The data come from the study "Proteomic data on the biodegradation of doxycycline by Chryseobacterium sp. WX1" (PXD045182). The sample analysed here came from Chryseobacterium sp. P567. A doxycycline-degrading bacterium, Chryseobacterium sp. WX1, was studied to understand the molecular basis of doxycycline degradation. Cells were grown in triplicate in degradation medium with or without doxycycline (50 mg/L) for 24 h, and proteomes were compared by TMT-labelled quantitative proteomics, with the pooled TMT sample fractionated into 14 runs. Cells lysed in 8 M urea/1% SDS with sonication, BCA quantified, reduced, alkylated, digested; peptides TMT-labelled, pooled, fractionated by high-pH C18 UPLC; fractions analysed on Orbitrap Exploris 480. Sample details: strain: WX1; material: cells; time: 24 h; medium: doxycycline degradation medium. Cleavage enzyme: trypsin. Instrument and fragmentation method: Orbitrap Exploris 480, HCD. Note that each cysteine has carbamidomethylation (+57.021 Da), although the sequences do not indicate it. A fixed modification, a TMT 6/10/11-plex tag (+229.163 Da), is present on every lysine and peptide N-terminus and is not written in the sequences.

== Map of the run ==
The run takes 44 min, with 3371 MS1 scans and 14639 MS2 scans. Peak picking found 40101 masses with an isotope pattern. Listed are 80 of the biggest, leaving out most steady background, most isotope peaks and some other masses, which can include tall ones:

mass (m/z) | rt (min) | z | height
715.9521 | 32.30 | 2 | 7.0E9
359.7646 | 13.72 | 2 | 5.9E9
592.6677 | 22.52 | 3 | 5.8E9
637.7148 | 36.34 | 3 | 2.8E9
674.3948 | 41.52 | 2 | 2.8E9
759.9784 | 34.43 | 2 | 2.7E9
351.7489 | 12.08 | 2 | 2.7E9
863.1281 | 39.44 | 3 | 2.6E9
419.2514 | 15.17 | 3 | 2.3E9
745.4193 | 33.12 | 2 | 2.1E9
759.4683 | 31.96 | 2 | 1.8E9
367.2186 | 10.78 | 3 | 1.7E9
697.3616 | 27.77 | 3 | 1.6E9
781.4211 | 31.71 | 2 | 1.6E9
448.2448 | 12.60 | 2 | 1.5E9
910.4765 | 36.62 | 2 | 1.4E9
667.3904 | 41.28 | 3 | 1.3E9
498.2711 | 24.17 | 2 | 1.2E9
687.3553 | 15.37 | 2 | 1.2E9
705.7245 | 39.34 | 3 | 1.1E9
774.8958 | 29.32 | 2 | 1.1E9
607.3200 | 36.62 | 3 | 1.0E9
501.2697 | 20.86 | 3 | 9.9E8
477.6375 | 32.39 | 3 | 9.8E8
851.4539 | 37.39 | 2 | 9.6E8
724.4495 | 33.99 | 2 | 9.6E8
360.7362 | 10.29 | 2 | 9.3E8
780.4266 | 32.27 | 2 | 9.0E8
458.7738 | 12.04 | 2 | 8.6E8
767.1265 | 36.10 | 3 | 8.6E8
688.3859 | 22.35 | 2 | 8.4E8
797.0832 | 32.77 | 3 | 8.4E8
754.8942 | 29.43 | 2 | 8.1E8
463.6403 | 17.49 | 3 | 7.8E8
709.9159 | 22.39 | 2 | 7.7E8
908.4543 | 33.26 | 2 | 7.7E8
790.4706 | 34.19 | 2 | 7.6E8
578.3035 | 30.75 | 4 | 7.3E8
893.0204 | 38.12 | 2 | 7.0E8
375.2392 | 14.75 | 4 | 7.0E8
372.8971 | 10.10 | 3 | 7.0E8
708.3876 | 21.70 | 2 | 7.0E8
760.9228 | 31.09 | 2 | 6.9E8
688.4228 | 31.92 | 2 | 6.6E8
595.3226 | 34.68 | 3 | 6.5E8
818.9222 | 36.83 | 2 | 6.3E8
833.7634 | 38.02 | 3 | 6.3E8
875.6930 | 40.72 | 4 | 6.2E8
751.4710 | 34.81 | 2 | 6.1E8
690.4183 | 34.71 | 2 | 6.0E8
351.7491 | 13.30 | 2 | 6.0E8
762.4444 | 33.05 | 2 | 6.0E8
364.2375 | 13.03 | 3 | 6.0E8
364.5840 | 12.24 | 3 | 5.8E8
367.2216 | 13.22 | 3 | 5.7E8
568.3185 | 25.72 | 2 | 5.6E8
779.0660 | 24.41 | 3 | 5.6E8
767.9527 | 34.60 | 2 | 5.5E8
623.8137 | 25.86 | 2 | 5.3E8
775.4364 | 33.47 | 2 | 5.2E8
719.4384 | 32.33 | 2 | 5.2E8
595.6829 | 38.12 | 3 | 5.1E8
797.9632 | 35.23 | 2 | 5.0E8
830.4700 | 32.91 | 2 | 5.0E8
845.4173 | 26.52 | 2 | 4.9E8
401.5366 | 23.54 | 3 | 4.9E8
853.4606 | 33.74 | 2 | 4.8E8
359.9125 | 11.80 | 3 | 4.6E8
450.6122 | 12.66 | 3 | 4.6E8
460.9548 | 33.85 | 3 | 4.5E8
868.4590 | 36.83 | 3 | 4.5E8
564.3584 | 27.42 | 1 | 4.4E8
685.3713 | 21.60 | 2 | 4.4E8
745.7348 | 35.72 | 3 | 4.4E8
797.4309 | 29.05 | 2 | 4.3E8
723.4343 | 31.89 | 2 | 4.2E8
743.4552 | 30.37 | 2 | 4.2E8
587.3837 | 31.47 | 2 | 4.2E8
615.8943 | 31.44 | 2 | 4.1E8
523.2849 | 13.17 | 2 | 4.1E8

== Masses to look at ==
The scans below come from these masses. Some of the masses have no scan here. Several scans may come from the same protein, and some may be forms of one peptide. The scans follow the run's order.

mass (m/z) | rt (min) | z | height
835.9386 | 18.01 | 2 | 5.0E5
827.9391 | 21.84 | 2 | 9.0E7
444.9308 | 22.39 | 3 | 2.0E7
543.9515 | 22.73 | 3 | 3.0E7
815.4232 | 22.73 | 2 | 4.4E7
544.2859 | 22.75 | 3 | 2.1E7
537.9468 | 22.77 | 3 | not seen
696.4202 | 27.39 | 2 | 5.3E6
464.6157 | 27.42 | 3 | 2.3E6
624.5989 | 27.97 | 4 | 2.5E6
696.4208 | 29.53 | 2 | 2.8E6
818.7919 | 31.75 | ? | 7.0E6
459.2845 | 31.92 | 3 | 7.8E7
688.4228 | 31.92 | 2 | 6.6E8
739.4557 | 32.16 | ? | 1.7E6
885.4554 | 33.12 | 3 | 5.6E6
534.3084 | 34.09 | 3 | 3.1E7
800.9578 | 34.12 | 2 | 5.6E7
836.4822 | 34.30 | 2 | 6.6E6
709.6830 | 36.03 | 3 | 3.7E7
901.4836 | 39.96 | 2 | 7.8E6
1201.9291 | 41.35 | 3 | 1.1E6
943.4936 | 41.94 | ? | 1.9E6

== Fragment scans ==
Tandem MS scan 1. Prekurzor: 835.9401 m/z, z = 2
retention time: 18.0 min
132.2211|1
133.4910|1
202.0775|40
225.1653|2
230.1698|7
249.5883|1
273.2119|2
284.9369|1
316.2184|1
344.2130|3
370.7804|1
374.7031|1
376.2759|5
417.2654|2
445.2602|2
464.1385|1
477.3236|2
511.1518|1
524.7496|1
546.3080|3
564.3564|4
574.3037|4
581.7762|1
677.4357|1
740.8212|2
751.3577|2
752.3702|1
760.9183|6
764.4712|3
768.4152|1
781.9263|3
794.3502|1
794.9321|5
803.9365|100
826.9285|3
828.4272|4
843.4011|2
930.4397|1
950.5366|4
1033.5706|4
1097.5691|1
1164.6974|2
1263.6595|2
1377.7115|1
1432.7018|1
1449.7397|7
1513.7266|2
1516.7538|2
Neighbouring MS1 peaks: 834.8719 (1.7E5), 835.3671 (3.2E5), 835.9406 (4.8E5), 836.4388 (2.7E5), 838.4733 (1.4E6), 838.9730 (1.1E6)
Peptide: NTEM(ox)GESISTK
Certainty: 0.99
Protein: fumarylacetoacetase (fahA, A0A411DQ65, Chryseobacterium indologenes)
Explained peaks:
376.2759	y1
477.3236	y2
564.3564	y3
677.4357	y4
764.4712	y5
950.5366	y7
1097.5691	y8
344.2130	b1
445.2602	b2
574.3037	b3
1033.5706	y8-CH4SO
1263.6595	y10-CH4SO
843.4011	b6-CH4SO
930.4397	b7-CH4SO
316.2184	a1
417.2654	a2
546.3080	a3
803.9365	p-CH4SO²⁺
826.9285	p-H2O²⁺
230.1698	intact tag

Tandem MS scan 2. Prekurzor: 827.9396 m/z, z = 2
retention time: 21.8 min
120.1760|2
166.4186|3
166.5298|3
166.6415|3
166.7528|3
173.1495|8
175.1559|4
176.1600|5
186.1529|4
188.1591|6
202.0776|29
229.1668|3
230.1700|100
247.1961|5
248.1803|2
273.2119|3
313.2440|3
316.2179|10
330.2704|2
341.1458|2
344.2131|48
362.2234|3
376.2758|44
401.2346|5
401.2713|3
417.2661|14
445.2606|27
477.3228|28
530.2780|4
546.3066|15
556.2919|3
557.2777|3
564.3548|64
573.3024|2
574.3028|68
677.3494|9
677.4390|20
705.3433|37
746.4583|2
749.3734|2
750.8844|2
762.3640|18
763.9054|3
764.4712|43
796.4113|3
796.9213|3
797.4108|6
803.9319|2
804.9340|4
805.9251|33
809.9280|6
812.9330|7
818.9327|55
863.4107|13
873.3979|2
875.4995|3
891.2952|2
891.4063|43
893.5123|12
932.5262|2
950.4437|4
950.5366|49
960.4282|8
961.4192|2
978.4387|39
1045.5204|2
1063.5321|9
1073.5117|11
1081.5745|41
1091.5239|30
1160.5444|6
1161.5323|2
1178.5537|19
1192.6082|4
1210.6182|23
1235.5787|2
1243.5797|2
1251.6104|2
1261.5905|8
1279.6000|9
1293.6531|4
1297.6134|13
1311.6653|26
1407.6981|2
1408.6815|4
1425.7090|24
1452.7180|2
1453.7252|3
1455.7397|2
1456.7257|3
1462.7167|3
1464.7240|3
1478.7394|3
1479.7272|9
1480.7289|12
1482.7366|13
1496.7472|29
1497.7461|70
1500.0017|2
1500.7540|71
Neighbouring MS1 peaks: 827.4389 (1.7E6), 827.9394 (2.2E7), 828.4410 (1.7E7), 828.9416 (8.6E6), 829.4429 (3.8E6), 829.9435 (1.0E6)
Against scan 1, this peptide measures about 16.00 Da lighter. Shared peaks include scan 1's b2, b3, y1, y2, y3, y4, y5 and y7. Shifted by that mass: that scan's y8 to 1081.5745.
Peptide: NTEMGESISTK
Certainty: 0.99
Protein: fumarylacetoacetase (fahA, A0A411DQ65, Chryseobacterium indologenes)
Explained peaks:
376.2758	y1
477.3228	y2
564.3548	y3
677.4390	y4
764.4712	y5
893.5123	y6
950.5366	y7
1081.5745	y8
1210.6182	y9
1311.6653	y10
344.2131	b1
445.2606	b2
574.3028	b3
705.3433	b4
762.3640	b5
891.4063	b6
978.4387	b7
1091.5239	b8
1178.5537	b9
1279.6000	b10
746.4583	y5-H2O
875.4995	y6-H2O
932.5262	y7-H2O
1192.6082	y9-H2O
1293.6531	y10-H2O
556.2919	b3-H2O
557.2777	b3-NH3
873.3979	b6-H2O
960.4282	b7-H2O
961.4192	b7-NH3
1073.5117	b8-H2O
1160.5444	b9-H2O
1161.5323	b9-NH3
1261.5905	b10-H2O
316.2179	a1
417.2661	a2
546.3066	a3
677.3494	a4
863.4107	a6
950.4437	a7
1063.5321	a8
1251.6104	a10
818.9327	p-H2O²⁺
230.1700	intact tag

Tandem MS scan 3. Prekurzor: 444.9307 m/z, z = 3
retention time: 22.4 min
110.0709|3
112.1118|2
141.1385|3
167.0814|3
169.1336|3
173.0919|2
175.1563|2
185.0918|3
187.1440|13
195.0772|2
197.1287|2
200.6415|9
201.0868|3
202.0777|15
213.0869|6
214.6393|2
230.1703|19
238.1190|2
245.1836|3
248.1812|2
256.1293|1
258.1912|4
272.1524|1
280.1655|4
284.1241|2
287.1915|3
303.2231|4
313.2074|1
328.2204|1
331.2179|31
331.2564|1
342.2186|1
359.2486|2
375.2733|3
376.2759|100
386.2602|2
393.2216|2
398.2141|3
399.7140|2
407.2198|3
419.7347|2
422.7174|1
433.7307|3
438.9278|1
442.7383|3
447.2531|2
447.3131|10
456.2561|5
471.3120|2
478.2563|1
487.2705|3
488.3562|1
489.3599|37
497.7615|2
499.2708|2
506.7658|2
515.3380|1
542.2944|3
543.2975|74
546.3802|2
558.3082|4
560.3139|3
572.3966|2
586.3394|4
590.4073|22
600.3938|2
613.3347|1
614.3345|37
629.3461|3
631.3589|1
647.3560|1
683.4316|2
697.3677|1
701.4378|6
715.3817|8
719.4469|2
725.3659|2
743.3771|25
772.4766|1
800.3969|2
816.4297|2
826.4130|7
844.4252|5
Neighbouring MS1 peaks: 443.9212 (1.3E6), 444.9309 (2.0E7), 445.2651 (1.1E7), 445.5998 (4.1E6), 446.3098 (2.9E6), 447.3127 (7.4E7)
Peptide: TPDAETLK
Certainty: 0.99
Protein: Dihydrolipoamide acetyltransferase component of pyruvate dehydrogenase complex (EG352_04380, A0AAD0YYC0, Chryseobacterium indologenes)
Explained peaks:
376.2759	y1
489.3599	y2
245.1836	y2²⁺
590.4073	y3
719.4469	y4
331.2179	b1
543.2975	b3
614.3345	b4
743.3771	b5
844.4252	b6
359.2486	y1-NH3
572.3966	y3-H2O
287.1915	y3-NH3²⁺
701.4378	y4-H2O
772.4766	y5-H2O
725.3659	b5-H2O
826.4130	b6-H2O
303.2231	a1
586.3394	a4
715.3817	a5
816.4297	a6
438.9278	p-H2O³⁺
173.0919	int. AE-CO
185.0918	int. PD-CO
201.0868	int. AE
213.0869	int. PD
284.1241	int. PDA
230.1703	intact tag

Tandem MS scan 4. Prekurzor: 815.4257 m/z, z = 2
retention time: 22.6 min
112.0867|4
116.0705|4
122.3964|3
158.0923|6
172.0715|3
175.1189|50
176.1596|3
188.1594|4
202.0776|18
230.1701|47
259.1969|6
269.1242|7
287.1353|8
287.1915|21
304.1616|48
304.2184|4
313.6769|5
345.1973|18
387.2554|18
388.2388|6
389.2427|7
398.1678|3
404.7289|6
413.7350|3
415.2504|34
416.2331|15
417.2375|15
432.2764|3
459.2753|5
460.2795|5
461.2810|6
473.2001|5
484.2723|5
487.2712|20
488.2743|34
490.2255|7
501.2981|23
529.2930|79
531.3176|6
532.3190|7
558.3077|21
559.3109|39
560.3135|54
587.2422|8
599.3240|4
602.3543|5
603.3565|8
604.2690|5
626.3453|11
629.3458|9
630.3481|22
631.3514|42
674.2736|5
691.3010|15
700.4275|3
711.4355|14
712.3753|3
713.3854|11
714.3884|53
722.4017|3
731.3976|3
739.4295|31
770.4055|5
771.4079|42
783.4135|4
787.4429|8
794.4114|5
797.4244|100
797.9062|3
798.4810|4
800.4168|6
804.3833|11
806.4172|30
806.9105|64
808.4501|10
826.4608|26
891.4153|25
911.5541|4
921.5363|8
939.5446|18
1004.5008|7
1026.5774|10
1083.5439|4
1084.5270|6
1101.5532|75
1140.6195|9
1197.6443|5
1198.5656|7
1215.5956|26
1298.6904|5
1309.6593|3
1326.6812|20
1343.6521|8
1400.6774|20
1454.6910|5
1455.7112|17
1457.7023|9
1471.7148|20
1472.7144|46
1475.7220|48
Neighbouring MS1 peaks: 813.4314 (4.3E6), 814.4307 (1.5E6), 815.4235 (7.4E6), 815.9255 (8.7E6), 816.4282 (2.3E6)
Peptide: GQNPLSLSNGEER
Certainty: 0.99
Protein: fumarylacetoacetase (fahA, A0A411DQ65, Chryseobacterium indologenes)
Explained peaks:
175.1189	y1
304.1616	y2
490.2255	y4
604.2690	y5
691.3010	y6
804.3833	y7
891.4153	y8
1004.5008	y9
1101.5532	y10
1215.5956	y11
1343.6521	y12
287.1915	b1
415.2504	b2
529.2930	b3
626.3453	b4
739.4295	b5
826.4608	b6
939.5446	b7
1026.5774	b8
1140.6195	b9
1197.6443	b10
1326.6812	b11
158.0923	y1-NH3
287.1353	y2-NH3
473.2001	y4-NH3
587.2422	y5-NH3
674.2736	y6-NH3
1083.5439	y10-H2O
1084.5270	y10-NH3
1198.5656	y11-NH3
722.4017	b5-NH3
808.4501	b6-H2O
921.5363	b7-H2O
1309.6593	b11-NH3
259.1969	a1
387.2554	a2
501.2981	a3
711.4355	a5
911.5541	a7
1298.6904	a11
806.4172	p-H2O²⁺
806.9105	p-NH3²⁺
172.0715	int. NG
112.0867	immonium R-NH3
230.1701	intact tag

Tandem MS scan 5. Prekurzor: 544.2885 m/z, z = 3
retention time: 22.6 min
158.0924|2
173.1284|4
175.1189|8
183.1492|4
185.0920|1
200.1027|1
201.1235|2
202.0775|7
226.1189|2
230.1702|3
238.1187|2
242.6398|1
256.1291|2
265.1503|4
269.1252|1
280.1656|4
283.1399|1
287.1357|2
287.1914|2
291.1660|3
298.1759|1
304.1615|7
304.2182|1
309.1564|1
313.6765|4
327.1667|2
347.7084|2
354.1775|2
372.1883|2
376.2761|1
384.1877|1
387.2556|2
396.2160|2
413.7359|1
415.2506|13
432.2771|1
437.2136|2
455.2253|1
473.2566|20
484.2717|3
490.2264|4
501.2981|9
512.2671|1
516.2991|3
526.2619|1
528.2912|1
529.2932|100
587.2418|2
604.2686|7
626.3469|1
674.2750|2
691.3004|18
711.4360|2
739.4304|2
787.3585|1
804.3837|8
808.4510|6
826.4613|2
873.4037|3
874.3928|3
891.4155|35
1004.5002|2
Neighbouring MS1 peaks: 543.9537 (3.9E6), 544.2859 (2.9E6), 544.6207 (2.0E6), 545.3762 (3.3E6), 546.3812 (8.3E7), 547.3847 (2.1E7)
Peptide: GQNPLSLSNGEER via the M+1 peak
Certainty: 0.90
Protein: fumarylacetoacetase (fahA, A0A411DQ65, Chryseobacterium indologenes)
Explained peaks:
175.1189	y1
304.1615	y2
490.2264	y4
604.2686	y5
691.3004	y6
804.3837	y7
891.4155	y8
1004.5002	y9
287.1914	b1
415.2506	b2
529.2932	b3
626.3469	b4
739.4304	b5
826.4613	b6
158.0924	y1-NH3
287.1357	y2-NH3
587.2418	y5-NH3
674.2750	y6-NH3
787.3585	y7-NH3
873.4037	y8-H2O
874.3928	y8-NH3
512.2671	b3-NH3
808.4510	b6-H2O
387.2556	a2
501.2981	a3
711.4360	a5
173.1284	int. LS-CO
201.1235	int. LS
280.1656	int. PLS-H2O
298.1759	int. PLS
372.1883	int. LSNG
230.1702	intact tag

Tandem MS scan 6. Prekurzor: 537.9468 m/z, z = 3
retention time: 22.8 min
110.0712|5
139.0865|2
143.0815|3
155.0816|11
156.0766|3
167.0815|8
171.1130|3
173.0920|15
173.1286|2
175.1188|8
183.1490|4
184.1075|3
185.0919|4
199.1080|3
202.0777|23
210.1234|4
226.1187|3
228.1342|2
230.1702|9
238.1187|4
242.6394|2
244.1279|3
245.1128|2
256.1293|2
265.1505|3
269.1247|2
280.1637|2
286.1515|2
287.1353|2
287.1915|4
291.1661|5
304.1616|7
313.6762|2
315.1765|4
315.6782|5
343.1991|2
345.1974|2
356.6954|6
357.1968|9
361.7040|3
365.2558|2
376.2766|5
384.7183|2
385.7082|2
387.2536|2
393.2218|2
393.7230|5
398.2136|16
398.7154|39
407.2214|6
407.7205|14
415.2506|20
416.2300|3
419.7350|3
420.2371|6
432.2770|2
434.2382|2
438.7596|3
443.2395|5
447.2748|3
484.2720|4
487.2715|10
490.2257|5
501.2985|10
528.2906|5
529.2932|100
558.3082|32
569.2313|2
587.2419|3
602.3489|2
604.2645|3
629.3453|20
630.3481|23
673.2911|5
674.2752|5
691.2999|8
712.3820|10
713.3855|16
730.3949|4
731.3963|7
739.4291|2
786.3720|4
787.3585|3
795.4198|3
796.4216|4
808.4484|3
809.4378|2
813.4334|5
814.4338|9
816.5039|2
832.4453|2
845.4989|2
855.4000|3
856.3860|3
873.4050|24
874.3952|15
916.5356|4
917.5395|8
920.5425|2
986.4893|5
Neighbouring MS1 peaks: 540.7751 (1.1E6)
Against scan 4, this peptide measures about 18.02 Da lighter. Shared peaks include that scan's b2, b3, b5, y1, y2, y4, y5 and y6. Shifted by that mass: scan 4's b6 to 808.4484, y8 to 873.4050, y9 to 986.4893.
Peptide: GQNPLS(-h2o)LSNGEER
Certainty: 0.80
Protein: fumarylacetoacetase (fahA, A0A411DQ65, Chryseobacterium indologenes), if the peptide is right
Explained peaks:
175.1188	y1
304.1616	y2
490.2257	y4
604.2645	y5
691.2999	y6
873.4050	y8
986.4893	y9
287.1915	b1
415.2506	b2
529.2932	b3
739.4291	b5
808.4484	b6
286.1515	y2-H2O
287.1353	y2-NH3
587.2419	y5-NH3
673.2911	y6-H2O
674.2752	y6-NH3
786.3720	y7-H2O
787.3585	y7-NH3
855.4000	y8-H2O
856.3860	y8-NH3
387.2536	a2
501.2985	a3
280.1637	int. PLS(-h2o)
230.1702	intact tag

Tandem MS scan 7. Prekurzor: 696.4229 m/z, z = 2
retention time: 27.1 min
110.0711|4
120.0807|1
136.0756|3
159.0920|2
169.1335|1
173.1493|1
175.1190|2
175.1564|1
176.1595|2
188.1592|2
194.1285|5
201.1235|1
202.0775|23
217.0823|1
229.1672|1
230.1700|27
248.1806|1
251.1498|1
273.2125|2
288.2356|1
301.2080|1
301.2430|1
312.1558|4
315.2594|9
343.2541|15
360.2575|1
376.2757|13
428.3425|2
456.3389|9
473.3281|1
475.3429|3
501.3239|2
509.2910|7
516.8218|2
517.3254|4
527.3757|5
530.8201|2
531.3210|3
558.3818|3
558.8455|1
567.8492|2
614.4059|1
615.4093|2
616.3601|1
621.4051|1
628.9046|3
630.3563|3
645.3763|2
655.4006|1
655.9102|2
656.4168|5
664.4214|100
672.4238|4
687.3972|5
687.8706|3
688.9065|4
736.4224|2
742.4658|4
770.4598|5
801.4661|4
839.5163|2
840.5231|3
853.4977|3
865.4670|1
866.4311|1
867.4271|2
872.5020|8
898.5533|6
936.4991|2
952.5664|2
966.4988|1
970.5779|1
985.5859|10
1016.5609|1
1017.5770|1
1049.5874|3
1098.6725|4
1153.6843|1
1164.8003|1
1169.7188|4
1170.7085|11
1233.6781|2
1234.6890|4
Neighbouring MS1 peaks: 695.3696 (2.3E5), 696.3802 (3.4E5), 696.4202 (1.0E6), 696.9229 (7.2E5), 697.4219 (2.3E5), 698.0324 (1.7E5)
Peptide: IIAENM(ox)VK
Certainty: 0.99
Protein: Dihydrolipoamide acetyltransferase component of pyruvate dehydrogenase complex (EG352_04380, A0AAD0YYC0, Chryseobacterium indologenes)
Explained peaks:
376.2757	y1
475.3429	y2
736.4224	y4
865.4670	y5
936.4991	y6
1049.5874	y7
343.2541	b1
456.3389	b2
527.3757	b3
656.4168	b4
770.4598	b5
1016.5609	b7
558.3818	y3-CH4SO
672.4238	y4-CH4SO
801.4661	y5-CH4SO
872.5020	y6-CH4SO
985.5859	y7-CH4SO
853.4977	b6-CH4SO
952.5664	b7-CH4SO
315.2594	a1
428.3425	a2
742.4658	a5
664.4214	p-CH4SO²⁺
230.1700	intact tag

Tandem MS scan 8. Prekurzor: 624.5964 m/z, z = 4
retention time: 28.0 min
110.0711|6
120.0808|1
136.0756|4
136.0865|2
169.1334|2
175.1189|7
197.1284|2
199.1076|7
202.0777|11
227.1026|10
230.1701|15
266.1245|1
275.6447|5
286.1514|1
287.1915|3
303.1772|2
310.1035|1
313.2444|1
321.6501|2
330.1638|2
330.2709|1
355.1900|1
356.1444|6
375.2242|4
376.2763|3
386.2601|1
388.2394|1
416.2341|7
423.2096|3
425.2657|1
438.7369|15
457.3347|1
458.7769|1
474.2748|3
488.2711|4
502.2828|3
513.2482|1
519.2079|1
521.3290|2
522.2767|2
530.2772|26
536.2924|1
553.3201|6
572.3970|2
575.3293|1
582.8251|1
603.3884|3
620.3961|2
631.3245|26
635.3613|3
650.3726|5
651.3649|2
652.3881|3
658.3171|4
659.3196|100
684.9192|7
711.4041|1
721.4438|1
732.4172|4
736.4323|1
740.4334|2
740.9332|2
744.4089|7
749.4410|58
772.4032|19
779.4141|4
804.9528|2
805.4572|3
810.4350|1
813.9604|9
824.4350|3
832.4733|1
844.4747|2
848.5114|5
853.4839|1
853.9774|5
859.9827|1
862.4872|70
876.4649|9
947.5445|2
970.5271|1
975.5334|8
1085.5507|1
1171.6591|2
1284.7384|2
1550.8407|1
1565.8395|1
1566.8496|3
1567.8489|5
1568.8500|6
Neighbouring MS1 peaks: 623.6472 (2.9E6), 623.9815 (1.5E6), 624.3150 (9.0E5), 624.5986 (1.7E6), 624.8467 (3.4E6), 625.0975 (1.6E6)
Peptide: GENEIPEEYKVPVIHQR
Certainty: 0.99
Protein: NADP-dependent glyceraldehyde-3-phosphate dehydrogenase (EU348_10230, A0A411DMF2, Chryseobacterium indologenes)
Explained peaks:
175.1189	y1
303.1772	y2
553.3201	y4
652.3881	y5
749.4410	y6
375.2242	y6²⁺
848.5114	y7
603.3884	y8²⁺
684.9192	y9²⁺
813.9604	y11²⁺
862.4872	y12²⁺
575.3293	y12³⁺
287.1915	b1
416.2341	b2
530.2772	b3
659.3196	b4
772.4032	b5
824.4350	b10²⁺
286.1514	y2-NH3
423.2096	y3-NH3
536.2924	y4-NH3
635.3613	y5-NH3
732.4172	y6-NH3
740.4334	y10-H2O²⁺
740.9332	y10-NH3²⁺
804.9528	y11-H2O²⁺
853.4839	y12-H2O²⁺
853.9774	y12-NH3²⁺
513.2482	b3-NH3
388.2394	a2
502.2828	a3
631.3245	a4
744.4089	a5
169.1334	int. VP-CO
197.1284	int. VP
199.1076	int. PE-CO
227.1026	int. PE
266.1245	int. HQ
356.1444	int. PEE
457.3347	int. KV
519.2079	int. PEEY
521.3290	int. YK
620.3961	int. YKV
650.3726	int. EYK
779.4141	int. EEYK
876.4649	int. PEEYK
975.5334	int. PEEYKV
110.0711	immonium H
136.0756	immonium Y
230.1701	intact tag
805.4572	y11-H2O²⁺ iso1

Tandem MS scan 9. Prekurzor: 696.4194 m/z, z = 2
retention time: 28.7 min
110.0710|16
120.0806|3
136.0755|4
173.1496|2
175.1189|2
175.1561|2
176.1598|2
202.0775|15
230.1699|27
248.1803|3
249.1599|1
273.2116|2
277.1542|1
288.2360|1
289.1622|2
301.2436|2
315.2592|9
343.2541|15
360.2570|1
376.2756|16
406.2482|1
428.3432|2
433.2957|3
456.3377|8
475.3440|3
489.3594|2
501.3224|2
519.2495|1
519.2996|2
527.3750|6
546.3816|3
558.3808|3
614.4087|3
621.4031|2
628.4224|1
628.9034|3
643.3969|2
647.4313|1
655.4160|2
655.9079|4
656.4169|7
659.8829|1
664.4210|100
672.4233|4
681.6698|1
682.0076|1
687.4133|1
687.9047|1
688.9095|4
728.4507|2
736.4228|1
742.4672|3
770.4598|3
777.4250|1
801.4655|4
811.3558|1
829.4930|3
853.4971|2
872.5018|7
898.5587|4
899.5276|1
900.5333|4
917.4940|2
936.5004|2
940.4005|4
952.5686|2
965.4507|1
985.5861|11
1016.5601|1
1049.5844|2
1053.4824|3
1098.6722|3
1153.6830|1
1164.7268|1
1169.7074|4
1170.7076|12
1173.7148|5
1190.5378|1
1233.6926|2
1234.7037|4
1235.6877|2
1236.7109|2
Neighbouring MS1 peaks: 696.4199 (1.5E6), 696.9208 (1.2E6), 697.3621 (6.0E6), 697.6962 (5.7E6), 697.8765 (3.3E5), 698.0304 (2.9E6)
Same precursor as scan 7, but 2 min later. Shared peaks include scan 7's b4, b5, b7, y1, y2, y4, y6 and y7.
Peptide: IIAENM(ox)VK
Certainty: 0.99
Protein: Dihydrolipoamide acetyltransferase component of pyruvate dehydrogenase complex (EG352_04380, A0AAD0YYC0, Chryseobacterium indologenes)
Explained peaks:
376.2756	y1
475.3440	y2
736.4228	y4
936.5004	y6
1049.5844	y7
343.2541	b1
456.3377	b2
527.3750	b3
656.4169	b4
770.4598	b5
917.4940	b6
1016.5601	b7
558.3808	y3-CH4SO
672.4233	y4-CH4SO
801.4655	y5-CH4SO
872.5018	y6-CH4SO
985.5861	y7-CH4SO
853.4971	b6-CH4SO
952.5686	b7-CH4SO
315.2592	a1
428.3432	a2
628.4224	a4
742.4672	a5
664.4210	p-CH4SO²⁺
687.4133	p-H2O²⁺
687.9047	p-NH3²⁺
230.1699	intact tag
Probably co-isolated: GITINTAHIEYETENR, charge 3, m/z 697.36; its peaks: y1 175.1189, y2 289.1622, b3 501.3224, y4 519.2495, b4 614.4087, b5 728.4507, y6 811.3558, b6 829.4930, b7 900.5333, y7 940.4005, y8 1053.4824, y9 1190.5378

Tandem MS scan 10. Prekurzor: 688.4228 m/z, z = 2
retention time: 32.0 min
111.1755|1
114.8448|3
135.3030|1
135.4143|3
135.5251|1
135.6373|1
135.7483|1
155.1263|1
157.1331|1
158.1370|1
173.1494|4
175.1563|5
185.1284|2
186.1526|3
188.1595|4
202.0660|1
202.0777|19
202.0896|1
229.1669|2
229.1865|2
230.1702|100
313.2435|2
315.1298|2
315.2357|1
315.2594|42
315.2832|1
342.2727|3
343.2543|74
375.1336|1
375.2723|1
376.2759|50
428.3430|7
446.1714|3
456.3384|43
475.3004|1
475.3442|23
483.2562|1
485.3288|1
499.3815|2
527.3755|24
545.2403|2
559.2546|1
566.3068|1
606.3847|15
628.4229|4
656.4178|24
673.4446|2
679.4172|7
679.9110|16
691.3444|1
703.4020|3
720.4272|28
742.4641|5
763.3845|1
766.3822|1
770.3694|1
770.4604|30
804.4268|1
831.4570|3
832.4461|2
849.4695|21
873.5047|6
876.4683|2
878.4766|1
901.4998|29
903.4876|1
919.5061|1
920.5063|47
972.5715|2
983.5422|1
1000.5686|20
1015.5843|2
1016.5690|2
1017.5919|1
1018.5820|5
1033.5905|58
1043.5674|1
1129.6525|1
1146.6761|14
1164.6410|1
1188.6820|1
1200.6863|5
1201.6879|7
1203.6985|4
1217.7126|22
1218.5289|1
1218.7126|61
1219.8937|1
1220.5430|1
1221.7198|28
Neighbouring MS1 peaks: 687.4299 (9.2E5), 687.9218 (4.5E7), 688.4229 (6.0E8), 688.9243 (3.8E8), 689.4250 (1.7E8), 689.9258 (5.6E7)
Relative to scan 9, this peptide measures about 15.99 Da lighter. The peaks in common include scan 9's b1, b2, b3, b4, b5, y1 and y2. Shifted by that mass: scan 9's b6 to 901.4998, b7 to 1000.5686, y4 to 720.4272, y6 to 920.5063, y7 to 1033.5905.
Peptide: IIAENMVK
Certainty: 0.99
Protein: Dihydrolipoamide acetyltransferase component of pyruvate dehydrogenase complex (EG352_04380, A0AAD0YYC0, Chryseobacterium indologenes)
Explained peaks:
376.2759	y1
475.3442	y2
606.3847	y3
720.4272	y4
849.4695	y5
920.5063	y6
1033.5905	y7
343.2543	b1
456.3384	b2
527.3755	b3
656.4178	b4
770.4604	b5
901.4998	b6
1000.5686	b7
703.4020	y4-NH3
831.4570	y5-H2O
832.4461	y5-NH3
903.4876	y6-NH3
1015.5843	y7-H2O
1016.5690	y7-NH3
983.5422	b7-NH3
315.2594	a1
428.3430	a2
499.3815	a3
628.4229	a4
742.4641	a5
873.5047	a6
972.5715	a7
679.4172	p-H2O²⁺
679.9110	p-NH3²⁺
157.1331	int. IA-CO
185.1284	int. IA
315.1298	int. AEN
375.1336	int. ENM
446.1714	int. AENM
230.1702	intact tag

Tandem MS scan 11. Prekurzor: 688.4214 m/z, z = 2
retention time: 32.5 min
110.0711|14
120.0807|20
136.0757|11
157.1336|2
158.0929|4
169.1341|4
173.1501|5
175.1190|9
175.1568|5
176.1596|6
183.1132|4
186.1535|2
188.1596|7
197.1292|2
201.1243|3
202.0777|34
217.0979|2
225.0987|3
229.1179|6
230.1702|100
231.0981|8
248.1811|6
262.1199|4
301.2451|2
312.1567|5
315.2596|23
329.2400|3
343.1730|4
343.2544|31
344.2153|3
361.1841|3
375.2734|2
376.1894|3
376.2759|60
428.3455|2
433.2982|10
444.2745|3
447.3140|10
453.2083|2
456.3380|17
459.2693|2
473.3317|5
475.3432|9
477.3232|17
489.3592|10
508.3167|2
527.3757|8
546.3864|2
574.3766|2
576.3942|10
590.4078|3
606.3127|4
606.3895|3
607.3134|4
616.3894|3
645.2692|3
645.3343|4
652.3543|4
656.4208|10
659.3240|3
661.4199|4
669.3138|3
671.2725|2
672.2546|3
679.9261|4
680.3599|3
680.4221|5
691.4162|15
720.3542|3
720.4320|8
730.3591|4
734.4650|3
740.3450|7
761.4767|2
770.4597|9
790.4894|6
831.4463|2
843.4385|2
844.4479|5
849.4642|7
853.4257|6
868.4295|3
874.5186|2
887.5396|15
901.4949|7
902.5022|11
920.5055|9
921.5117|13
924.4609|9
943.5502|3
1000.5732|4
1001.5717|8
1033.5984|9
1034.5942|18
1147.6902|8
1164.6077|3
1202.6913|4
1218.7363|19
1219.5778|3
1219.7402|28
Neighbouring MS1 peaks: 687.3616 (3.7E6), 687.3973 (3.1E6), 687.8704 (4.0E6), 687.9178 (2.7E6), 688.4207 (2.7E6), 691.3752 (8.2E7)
The same precursor as scan 10. Recurring here: scan 10's b7, y1, y2, y3, y4, y5, y6 and y7.
Peptide: IIAENMVK
Certainty: 0.99
Protein: Dihydrolipoamide acetyltransferase component of pyruvate dehydrogenase complex (EG352_04380, A0AAD0YYC0, Chryseobacterium indologenes)
Explained peaks:
376.2759	y1
475.3432	y2
606.3895	y3
720.4320	y4
849.4642	y5
920.5055	y6
1033.5984	y7
343.2544	b1
456.3380	b2
527.3757	b3
656.4208	b4
770.4597	b5
901.4949	b6
1000.5732	b7
831.4463	y5-H2O
902.5022	y6-H2O
315.2596	a1
428.3455	a2
230.1702	intact tag

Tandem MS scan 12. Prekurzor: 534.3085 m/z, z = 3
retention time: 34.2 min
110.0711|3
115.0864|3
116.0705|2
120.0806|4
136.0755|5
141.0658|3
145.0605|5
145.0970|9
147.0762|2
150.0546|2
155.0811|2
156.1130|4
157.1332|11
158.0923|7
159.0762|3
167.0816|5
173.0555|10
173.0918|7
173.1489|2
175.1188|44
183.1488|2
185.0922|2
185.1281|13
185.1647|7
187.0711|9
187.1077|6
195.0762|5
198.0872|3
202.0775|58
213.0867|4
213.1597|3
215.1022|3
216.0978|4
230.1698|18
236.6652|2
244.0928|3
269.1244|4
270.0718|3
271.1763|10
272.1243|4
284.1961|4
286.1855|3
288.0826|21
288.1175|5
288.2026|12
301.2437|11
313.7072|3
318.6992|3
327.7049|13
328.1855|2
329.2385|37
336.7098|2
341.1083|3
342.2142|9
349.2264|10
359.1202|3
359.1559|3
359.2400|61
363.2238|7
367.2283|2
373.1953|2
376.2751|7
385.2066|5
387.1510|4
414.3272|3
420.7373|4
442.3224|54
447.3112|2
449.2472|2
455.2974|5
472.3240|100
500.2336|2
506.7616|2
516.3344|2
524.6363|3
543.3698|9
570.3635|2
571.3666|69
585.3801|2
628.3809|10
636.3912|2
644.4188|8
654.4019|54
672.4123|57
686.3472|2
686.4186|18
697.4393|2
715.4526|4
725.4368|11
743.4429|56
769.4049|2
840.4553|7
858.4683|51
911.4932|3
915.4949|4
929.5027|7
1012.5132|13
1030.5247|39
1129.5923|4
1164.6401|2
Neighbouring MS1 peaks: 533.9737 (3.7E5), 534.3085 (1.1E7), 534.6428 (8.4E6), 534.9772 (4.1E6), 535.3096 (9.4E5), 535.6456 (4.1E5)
Peptide: VLETADGDVIAIR
Certainty: 0.99
Protein: Dihydrolipoamide acetyltransferase component of pyruvate dehydrogenase complex (EG352_04380, A0AAD0YYC0, Chryseobacterium indologenes)
Explained peaks:
175.1188	y1
288.2026	y2
359.2400	y3
472.3240	y4
236.6652	y4²⁺
686.4186	y6
929.5027	y9
329.2385	b1
442.3224	b2
571.3666	b3
672.4123	b4
743.4429	b5
858.4683	b6
915.4949	b7
1030.5247	b8
1129.5923	b9
158.0923	y1-NH3
271.1763	y2-NH3
342.2142	y3-NH3
455.2974	y4-NH3
911.4932	y9-H2O
654.4019	b4-H2O
725.4368	b5-H2O
1012.5132	b8-H2O
301.2437	a1
414.3272	a2
543.3698	a3
644.4188	a4
715.4526	a5
145.0605	int. DG-CO
145.0970	int. TA-CO
155.0811	int. TA-H2O
157.1332	int. IA-CO
159.0762	int. AD-CO
173.0555	int. DG
173.0918	int. TA
185.1281	int. IA
185.1647	int. VI-CO
187.0711	int. AD
187.1077	int. DV-CO
213.1597	int. VI
215.1022	int. DV
244.0928	int. ADG
272.1243	int. GDV
284.1961	int. VIA
288.0826	int. DGD
288.1175	int. TAD
328.1855	int. DVI
359.1202	int. ADGD
385.2066	int. GDVI
387.1510	int. DGDV
230.1698	intact tag

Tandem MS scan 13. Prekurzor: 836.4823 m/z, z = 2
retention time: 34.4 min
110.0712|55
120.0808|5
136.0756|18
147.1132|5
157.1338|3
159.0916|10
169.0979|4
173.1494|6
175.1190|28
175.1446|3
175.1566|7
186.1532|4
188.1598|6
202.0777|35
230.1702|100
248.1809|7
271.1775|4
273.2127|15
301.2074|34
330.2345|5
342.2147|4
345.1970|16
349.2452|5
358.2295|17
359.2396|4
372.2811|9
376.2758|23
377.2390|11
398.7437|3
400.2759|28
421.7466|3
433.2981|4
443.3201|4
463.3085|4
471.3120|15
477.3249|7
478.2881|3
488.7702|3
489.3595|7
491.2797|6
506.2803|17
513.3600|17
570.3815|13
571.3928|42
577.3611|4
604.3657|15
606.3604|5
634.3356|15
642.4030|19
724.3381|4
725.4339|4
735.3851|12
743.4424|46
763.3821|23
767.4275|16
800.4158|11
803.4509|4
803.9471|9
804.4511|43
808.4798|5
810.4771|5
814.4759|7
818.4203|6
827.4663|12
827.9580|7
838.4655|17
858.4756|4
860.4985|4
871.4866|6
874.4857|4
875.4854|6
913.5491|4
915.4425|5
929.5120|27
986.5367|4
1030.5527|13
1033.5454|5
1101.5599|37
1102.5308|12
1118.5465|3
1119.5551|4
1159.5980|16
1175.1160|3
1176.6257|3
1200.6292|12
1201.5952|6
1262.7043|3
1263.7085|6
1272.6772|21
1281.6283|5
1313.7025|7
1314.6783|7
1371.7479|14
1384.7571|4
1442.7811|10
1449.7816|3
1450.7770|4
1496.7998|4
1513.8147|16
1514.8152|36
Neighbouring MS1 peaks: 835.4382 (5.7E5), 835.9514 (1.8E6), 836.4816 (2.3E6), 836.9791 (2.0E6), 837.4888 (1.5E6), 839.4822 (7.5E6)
Compared with scan 12, the neutral mass is about 71.05 Da heavier. Shared peaks include that scan's y1 and y3. Shifted by that mass: that scan's b1 to 400.2759 (b2 here), b2 to 513.3600 (b3 here), b3 to 642.4030 (b4 here), b4 to 743.4424 (b5 here), b6 to 929.5120 (b7 here).
Peptide: AVLETADGDVIAIR
Certainty: 0.90
Protein: Dihydrolipoamide acetyltransferase component of pyruvate dehydrogenase complex (EG352_04380, A0AAD0YYC0, Chryseobacterium indologenes)
Explained peaks:
175.1190	y1
359.2396	y3
571.3928	y5
858.4756	y8
1030.5527	y10
1159.5980	y11
1272.6772	y12
1371.7479	y13
301.2074	b1
400.2759	b2
513.3600	b3
642.4030	b4
743.4424	b5
929.5120	b7
986.5367	b8
1101.5599	b9
1200.6292	b10
1313.7025	b11
1384.7571	b12
271.1775	y2-NH3
342.2147	y3-NH3
725.4339	b5-H2O
273.2127	a1
372.2811	a2
827.4663	p-H2O²⁺
827.9580	p-NH3²⁺
230.1702	intact tag

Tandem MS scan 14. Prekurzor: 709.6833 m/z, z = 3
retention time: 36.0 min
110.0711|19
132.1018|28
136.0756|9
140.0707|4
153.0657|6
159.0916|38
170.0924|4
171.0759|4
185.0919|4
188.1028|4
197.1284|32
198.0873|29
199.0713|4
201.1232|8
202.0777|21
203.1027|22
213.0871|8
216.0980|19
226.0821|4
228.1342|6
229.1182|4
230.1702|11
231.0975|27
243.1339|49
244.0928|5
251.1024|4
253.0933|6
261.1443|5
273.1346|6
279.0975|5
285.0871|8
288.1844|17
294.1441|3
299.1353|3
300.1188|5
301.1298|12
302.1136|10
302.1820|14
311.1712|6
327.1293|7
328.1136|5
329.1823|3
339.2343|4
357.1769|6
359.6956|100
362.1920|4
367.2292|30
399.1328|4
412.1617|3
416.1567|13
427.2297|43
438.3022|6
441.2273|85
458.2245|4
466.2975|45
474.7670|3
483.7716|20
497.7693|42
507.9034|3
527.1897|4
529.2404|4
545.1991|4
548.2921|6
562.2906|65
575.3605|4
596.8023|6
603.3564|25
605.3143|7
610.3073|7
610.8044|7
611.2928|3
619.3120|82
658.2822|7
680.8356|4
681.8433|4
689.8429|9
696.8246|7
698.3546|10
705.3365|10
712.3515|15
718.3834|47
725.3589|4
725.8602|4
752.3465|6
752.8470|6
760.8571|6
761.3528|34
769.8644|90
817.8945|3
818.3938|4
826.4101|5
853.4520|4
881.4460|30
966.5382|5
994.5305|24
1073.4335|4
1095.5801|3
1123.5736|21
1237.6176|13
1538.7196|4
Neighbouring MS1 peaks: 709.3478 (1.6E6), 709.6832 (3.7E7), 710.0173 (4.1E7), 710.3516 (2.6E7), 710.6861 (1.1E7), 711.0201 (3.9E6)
Peptide: HVHDYLENWDLNTEI
Certainty: 0.99
Protein: Dihydrolipoamide acetyltransferase component of pyruvate dehydrogenase complex (EG352_04380, A0AAD0YYC0, Chryseobacterium indologenes)
Explained peaks:
132.1018	y1
261.1443	y2
362.1920	y3
367.2292	b1
466.2975	b2
603.3564	b3
302.1820	b3²⁺
718.3834	b4
359.6956	b4²⁺
881.4460	b5
441.2273	b5²⁺
994.5305	b6
497.7693	b6²⁺
1123.5736	b7
562.2906	b7²⁺
1237.6176	b8
619.3120	b8²⁺
712.3515	b9²⁺
1538.7196	b10
769.8644	b10²⁺
826.4101	b11²⁺
243.1339	y2-H2O
458.2245	y4-H2O
610.3073	b8-H2O²⁺
610.8044	b8-NH3²⁺
760.8571	b10-H2O²⁺
761.3528	b10-NH3²⁺
817.8945	b11-NH3²⁺
339.2343	a1
438.3022	a2
575.3605	a3
853.4520	a5
966.5382	a6
1095.5801	a7
188.1028	int. NT-CO
198.0873	int. NT-H2O
201.1232	int. DL-CO
203.1027	int. TE-CO
213.0871	int. TE-H2O
216.0980	int. NT
226.0821	int. EN-H2O
228.1342	int. LN
229.1182	int. DL
231.0975	int. TE
244.0928	int. EN
251.1024	int. DY-CO
253.0933	int. HD
273.1346	int. NW-CO
279.0975	int. DY
301.1298	int. NW
302.1136	int. WD
311.1712	int. LNT-H2O
329.1823	int. LNT
357.1769	int. LEN
416.1567	int. HDY
529.2404	int. HDYL
545.1991	int. ENWD
110.0711	immonium H
136.0756	immonium Y
159.0916	immonium W
230.1702	intact tag
818.3938	b11-NH3²⁺ iso1

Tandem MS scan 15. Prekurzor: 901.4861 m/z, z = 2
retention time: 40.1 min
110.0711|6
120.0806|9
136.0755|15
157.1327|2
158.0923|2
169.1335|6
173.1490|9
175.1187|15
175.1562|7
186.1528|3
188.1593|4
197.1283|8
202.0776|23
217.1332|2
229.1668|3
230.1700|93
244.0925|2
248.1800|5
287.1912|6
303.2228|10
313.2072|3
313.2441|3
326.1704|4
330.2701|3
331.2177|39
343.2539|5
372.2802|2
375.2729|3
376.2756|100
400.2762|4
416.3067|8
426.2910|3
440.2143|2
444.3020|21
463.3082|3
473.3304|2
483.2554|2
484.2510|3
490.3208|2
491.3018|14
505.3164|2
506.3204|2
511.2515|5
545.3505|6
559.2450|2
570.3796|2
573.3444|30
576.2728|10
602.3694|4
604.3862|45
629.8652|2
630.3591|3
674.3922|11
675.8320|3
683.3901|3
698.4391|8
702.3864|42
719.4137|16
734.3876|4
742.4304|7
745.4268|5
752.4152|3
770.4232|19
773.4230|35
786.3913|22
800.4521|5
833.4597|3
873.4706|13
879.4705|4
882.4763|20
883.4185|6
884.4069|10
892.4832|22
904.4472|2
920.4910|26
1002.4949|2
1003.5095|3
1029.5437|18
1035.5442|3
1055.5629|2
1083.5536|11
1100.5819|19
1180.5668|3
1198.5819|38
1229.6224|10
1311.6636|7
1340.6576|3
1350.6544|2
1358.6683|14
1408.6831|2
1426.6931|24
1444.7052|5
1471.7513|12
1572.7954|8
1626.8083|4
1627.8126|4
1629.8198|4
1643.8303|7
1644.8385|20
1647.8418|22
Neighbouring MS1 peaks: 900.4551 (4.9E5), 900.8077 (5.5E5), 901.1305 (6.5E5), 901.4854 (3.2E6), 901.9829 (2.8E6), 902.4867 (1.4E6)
Peptide: TIEEAFYDLDK
Certainty: 0.99
Protein: fumarylacetoacetase (fahA, A0A411DQ65, Chryseobacterium indologenes)
Explained peaks:
376.2756	y1
491.3018	y2
604.3862	y3
719.4137	y4
882.4763	y5
1029.5437	y6
1100.5819	y7
1229.6224	y8
1358.6683	y9
1471.7513	y10
331.2177	b1
444.3020	b2
573.3444	b3
702.3864	b4
773.4230	b5
920.4910	b6
1083.5536	b7
1198.5819	b8
1311.6636	b9
1426.6931	b10
1340.6576	y9-H2O
426.2910	b2-H2O
1180.5668	b8-H2O
1408.6831	b10-H2O
303.2228	a1
416.3067	a2
545.3505	a3
674.3922	a4
745.4268	a5
1055.5629	a7
892.4832	p-H2O²⁺
120.0806	immonium F
136.0755	immonium Y
230.1700	intact tag

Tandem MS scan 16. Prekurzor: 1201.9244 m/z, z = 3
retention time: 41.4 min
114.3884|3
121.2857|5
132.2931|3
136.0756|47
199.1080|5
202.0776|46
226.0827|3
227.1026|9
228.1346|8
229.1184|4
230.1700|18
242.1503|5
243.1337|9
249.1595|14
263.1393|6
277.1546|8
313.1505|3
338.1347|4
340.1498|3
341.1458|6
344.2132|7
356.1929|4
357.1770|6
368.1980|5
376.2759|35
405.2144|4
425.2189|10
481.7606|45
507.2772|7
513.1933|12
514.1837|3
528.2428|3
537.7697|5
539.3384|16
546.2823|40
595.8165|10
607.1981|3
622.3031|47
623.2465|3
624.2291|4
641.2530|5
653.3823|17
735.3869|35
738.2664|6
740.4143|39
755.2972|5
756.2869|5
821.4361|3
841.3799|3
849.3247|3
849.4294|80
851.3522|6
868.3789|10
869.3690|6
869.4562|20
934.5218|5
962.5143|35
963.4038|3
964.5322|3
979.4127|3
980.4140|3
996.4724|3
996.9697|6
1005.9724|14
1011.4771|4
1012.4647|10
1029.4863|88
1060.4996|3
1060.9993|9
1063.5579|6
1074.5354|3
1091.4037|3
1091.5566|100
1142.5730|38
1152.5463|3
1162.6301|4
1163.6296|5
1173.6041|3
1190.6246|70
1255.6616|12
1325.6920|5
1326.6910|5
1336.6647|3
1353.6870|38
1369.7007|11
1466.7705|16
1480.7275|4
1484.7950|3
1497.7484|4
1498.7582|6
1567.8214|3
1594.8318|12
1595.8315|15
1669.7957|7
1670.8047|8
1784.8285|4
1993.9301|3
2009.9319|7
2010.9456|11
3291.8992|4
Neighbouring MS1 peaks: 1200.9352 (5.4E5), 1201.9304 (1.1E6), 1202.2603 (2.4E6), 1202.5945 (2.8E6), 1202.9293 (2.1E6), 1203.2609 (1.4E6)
Peptide: NYDINLEVYIQPENGDQNLICESNYK
Certainty: 0.99
Protein: fumarylacetoacetase (fahA, A0A411DQ65, Chryseobacterium indologenes)
Explained peaks:
376.2759	y1
539.3384	y2
653.3823	y3
740.4143	y4
869.4562	y5
1029.4863	y6
1142.5730	y7
1255.6616	y8
1369.7007	y9
1497.7484	y10
1669.7957	y12
2009.9319	y15
344.2132	b1
507.2772	b2
622.3031	b3
735.3869	b4
849.4294	b5
962.5143	b6
1091.5566	b7
1190.6246	b8
1353.6870	b9
1466.7705	b10
1594.8318	b11
1011.4771	y6-H2O
1012.4647	y6-NH3
1480.7275	y10-NH3
996.4724	y15-H2O²⁺
996.9697	y15-NH3²⁺
1060.4996	y16-H2O²⁺
1060.9993	y16-NH3²⁺
1074.5354	b7-NH3
1173.6041	b8-NH3
1336.6647	b9-NH3
821.4361	a5
934.5218	a6
1063.5579	a7
1162.6301	a8
1325.6920	a9
199.1080	int. PE-CO
227.1026	int. PE
228.1346	int. IN
229.1184	int. DI
242.1503	int. IQ
243.1337	int. LE
249.1595	int. YI-CO
263.1393	int. VY
277.1546	int. YI
341.1458	int. PEN
356.1929	int. QNL
357.1770	int. NLE
405.2144	int. YIQ
513.1933	int. PENGD
641.2530	int. PENGDQ
136.0756	immonium Y
230.1700	intact tag
1163.6296	a8 iso1
1326.6910	a9 iso1
1498.7582	y10 iso1
1595.8315	b11 iso1
1670.8047	y12 iso1
2010.9456	y15 iso1

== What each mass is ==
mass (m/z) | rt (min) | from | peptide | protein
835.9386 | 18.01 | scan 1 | NTEM(ox)GESISTK | fahA
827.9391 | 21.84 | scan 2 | NTEMGESISTK | fahA
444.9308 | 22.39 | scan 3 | TPDAETLK | Dihydrolipoamide acetyltransferase component of pyruvate dehydrogenase complex (A0AAD0YYC0)
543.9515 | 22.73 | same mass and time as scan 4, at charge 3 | GQNPLSLSNGEER | fahA
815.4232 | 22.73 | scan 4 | GQNPLSLSNGEER | fahA
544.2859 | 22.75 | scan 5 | GQNPLSLSNGEER via the M+1 peak | fahA
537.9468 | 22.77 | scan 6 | GQNPLS(-h2o)LSNGEER (uncertain) | fahA, if the peptide is right
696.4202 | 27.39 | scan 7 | IIAENM(ox)VK | Dihydrolipoamide acetyltransferase component of pyruvate dehydrogenase complex (A0AAD0YYC0)
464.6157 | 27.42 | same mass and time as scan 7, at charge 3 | IIAENM(ox)VK | Dihydrolipoamide acetyltransferase component of pyruvate dehydrogenase complex (A0AAD0YYC0)
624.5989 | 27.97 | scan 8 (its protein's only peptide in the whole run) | GENEIPEEYKVPVIHQR | NADP-dependent glyceraldehyde-3-phosphate dehydrogenase (A0A411DMF2) (rests on one peptide)
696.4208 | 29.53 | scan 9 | IIAENM(ox)VK | Dihydrolipoamide acetyltransferase component of pyruvate dehydrogenase complex (A0AAD0YYC0)
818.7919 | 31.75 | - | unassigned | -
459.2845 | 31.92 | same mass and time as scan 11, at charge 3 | IIAENMVK | Dihydrolipoamide acetyltransferase component of pyruvate dehydrogenase complex (A0AAD0YYC0)
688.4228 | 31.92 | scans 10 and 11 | IIAENMVK | Dihydrolipoamide acetyltransferase component of pyruvate dehydrogenase complex (A0AAD0YYC0)
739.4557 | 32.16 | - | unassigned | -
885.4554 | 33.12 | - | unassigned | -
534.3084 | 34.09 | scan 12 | VLETADGDVIAIR | Dihydrolipoamide acetyltransferase component of pyruvate dehydrogenase complex (A0AAD0YYC0)
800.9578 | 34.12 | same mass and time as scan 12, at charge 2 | VLETADGDVIAIR | Dihydrolipoamide acetyltransferase component of pyruvate dehydrogenase complex (A0AAD0YYC0)
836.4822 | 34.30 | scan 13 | AVLETADGDVIAIR | Dihydrolipoamide acetyltransferase component of pyruvate dehydrogenase complex (A0AAD0YYC0)
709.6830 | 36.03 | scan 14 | HVHDYLENWDLNTEI | Dihydrolipoamide acetyltransferase component of pyruvate dehydrogenase complex (A0AAD0YYC0)
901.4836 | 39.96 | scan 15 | TIEEAFYDLDK | fahA
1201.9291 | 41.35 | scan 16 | NYDINLEVYIQPENGDQNLICESNYK | fahA
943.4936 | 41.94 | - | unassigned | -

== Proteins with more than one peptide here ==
- Scans 1, 2, 4, 5, 15 and 16: 4 peptides of fumarylacetoacetase (fahA, A0A411DQ65, Chryseobacterium indologenes). These scans cover residues 102-112, 209-219, 294-319 and 368-380 of its 415 residues. Scan 6 may belong here too.
- Scans 3, 7, 9, 10, 11, 12, 13 and 14: 5 peptides of Dihydrolipoamide acetyltransferase component of pyruvate dehydrogenase complex (EG352_04380, A0AAD0YYC0, Chryseobacterium indologenes). These scans cover residues 97-104, 213-220, 383-396 and 421-435 of its 435 residues.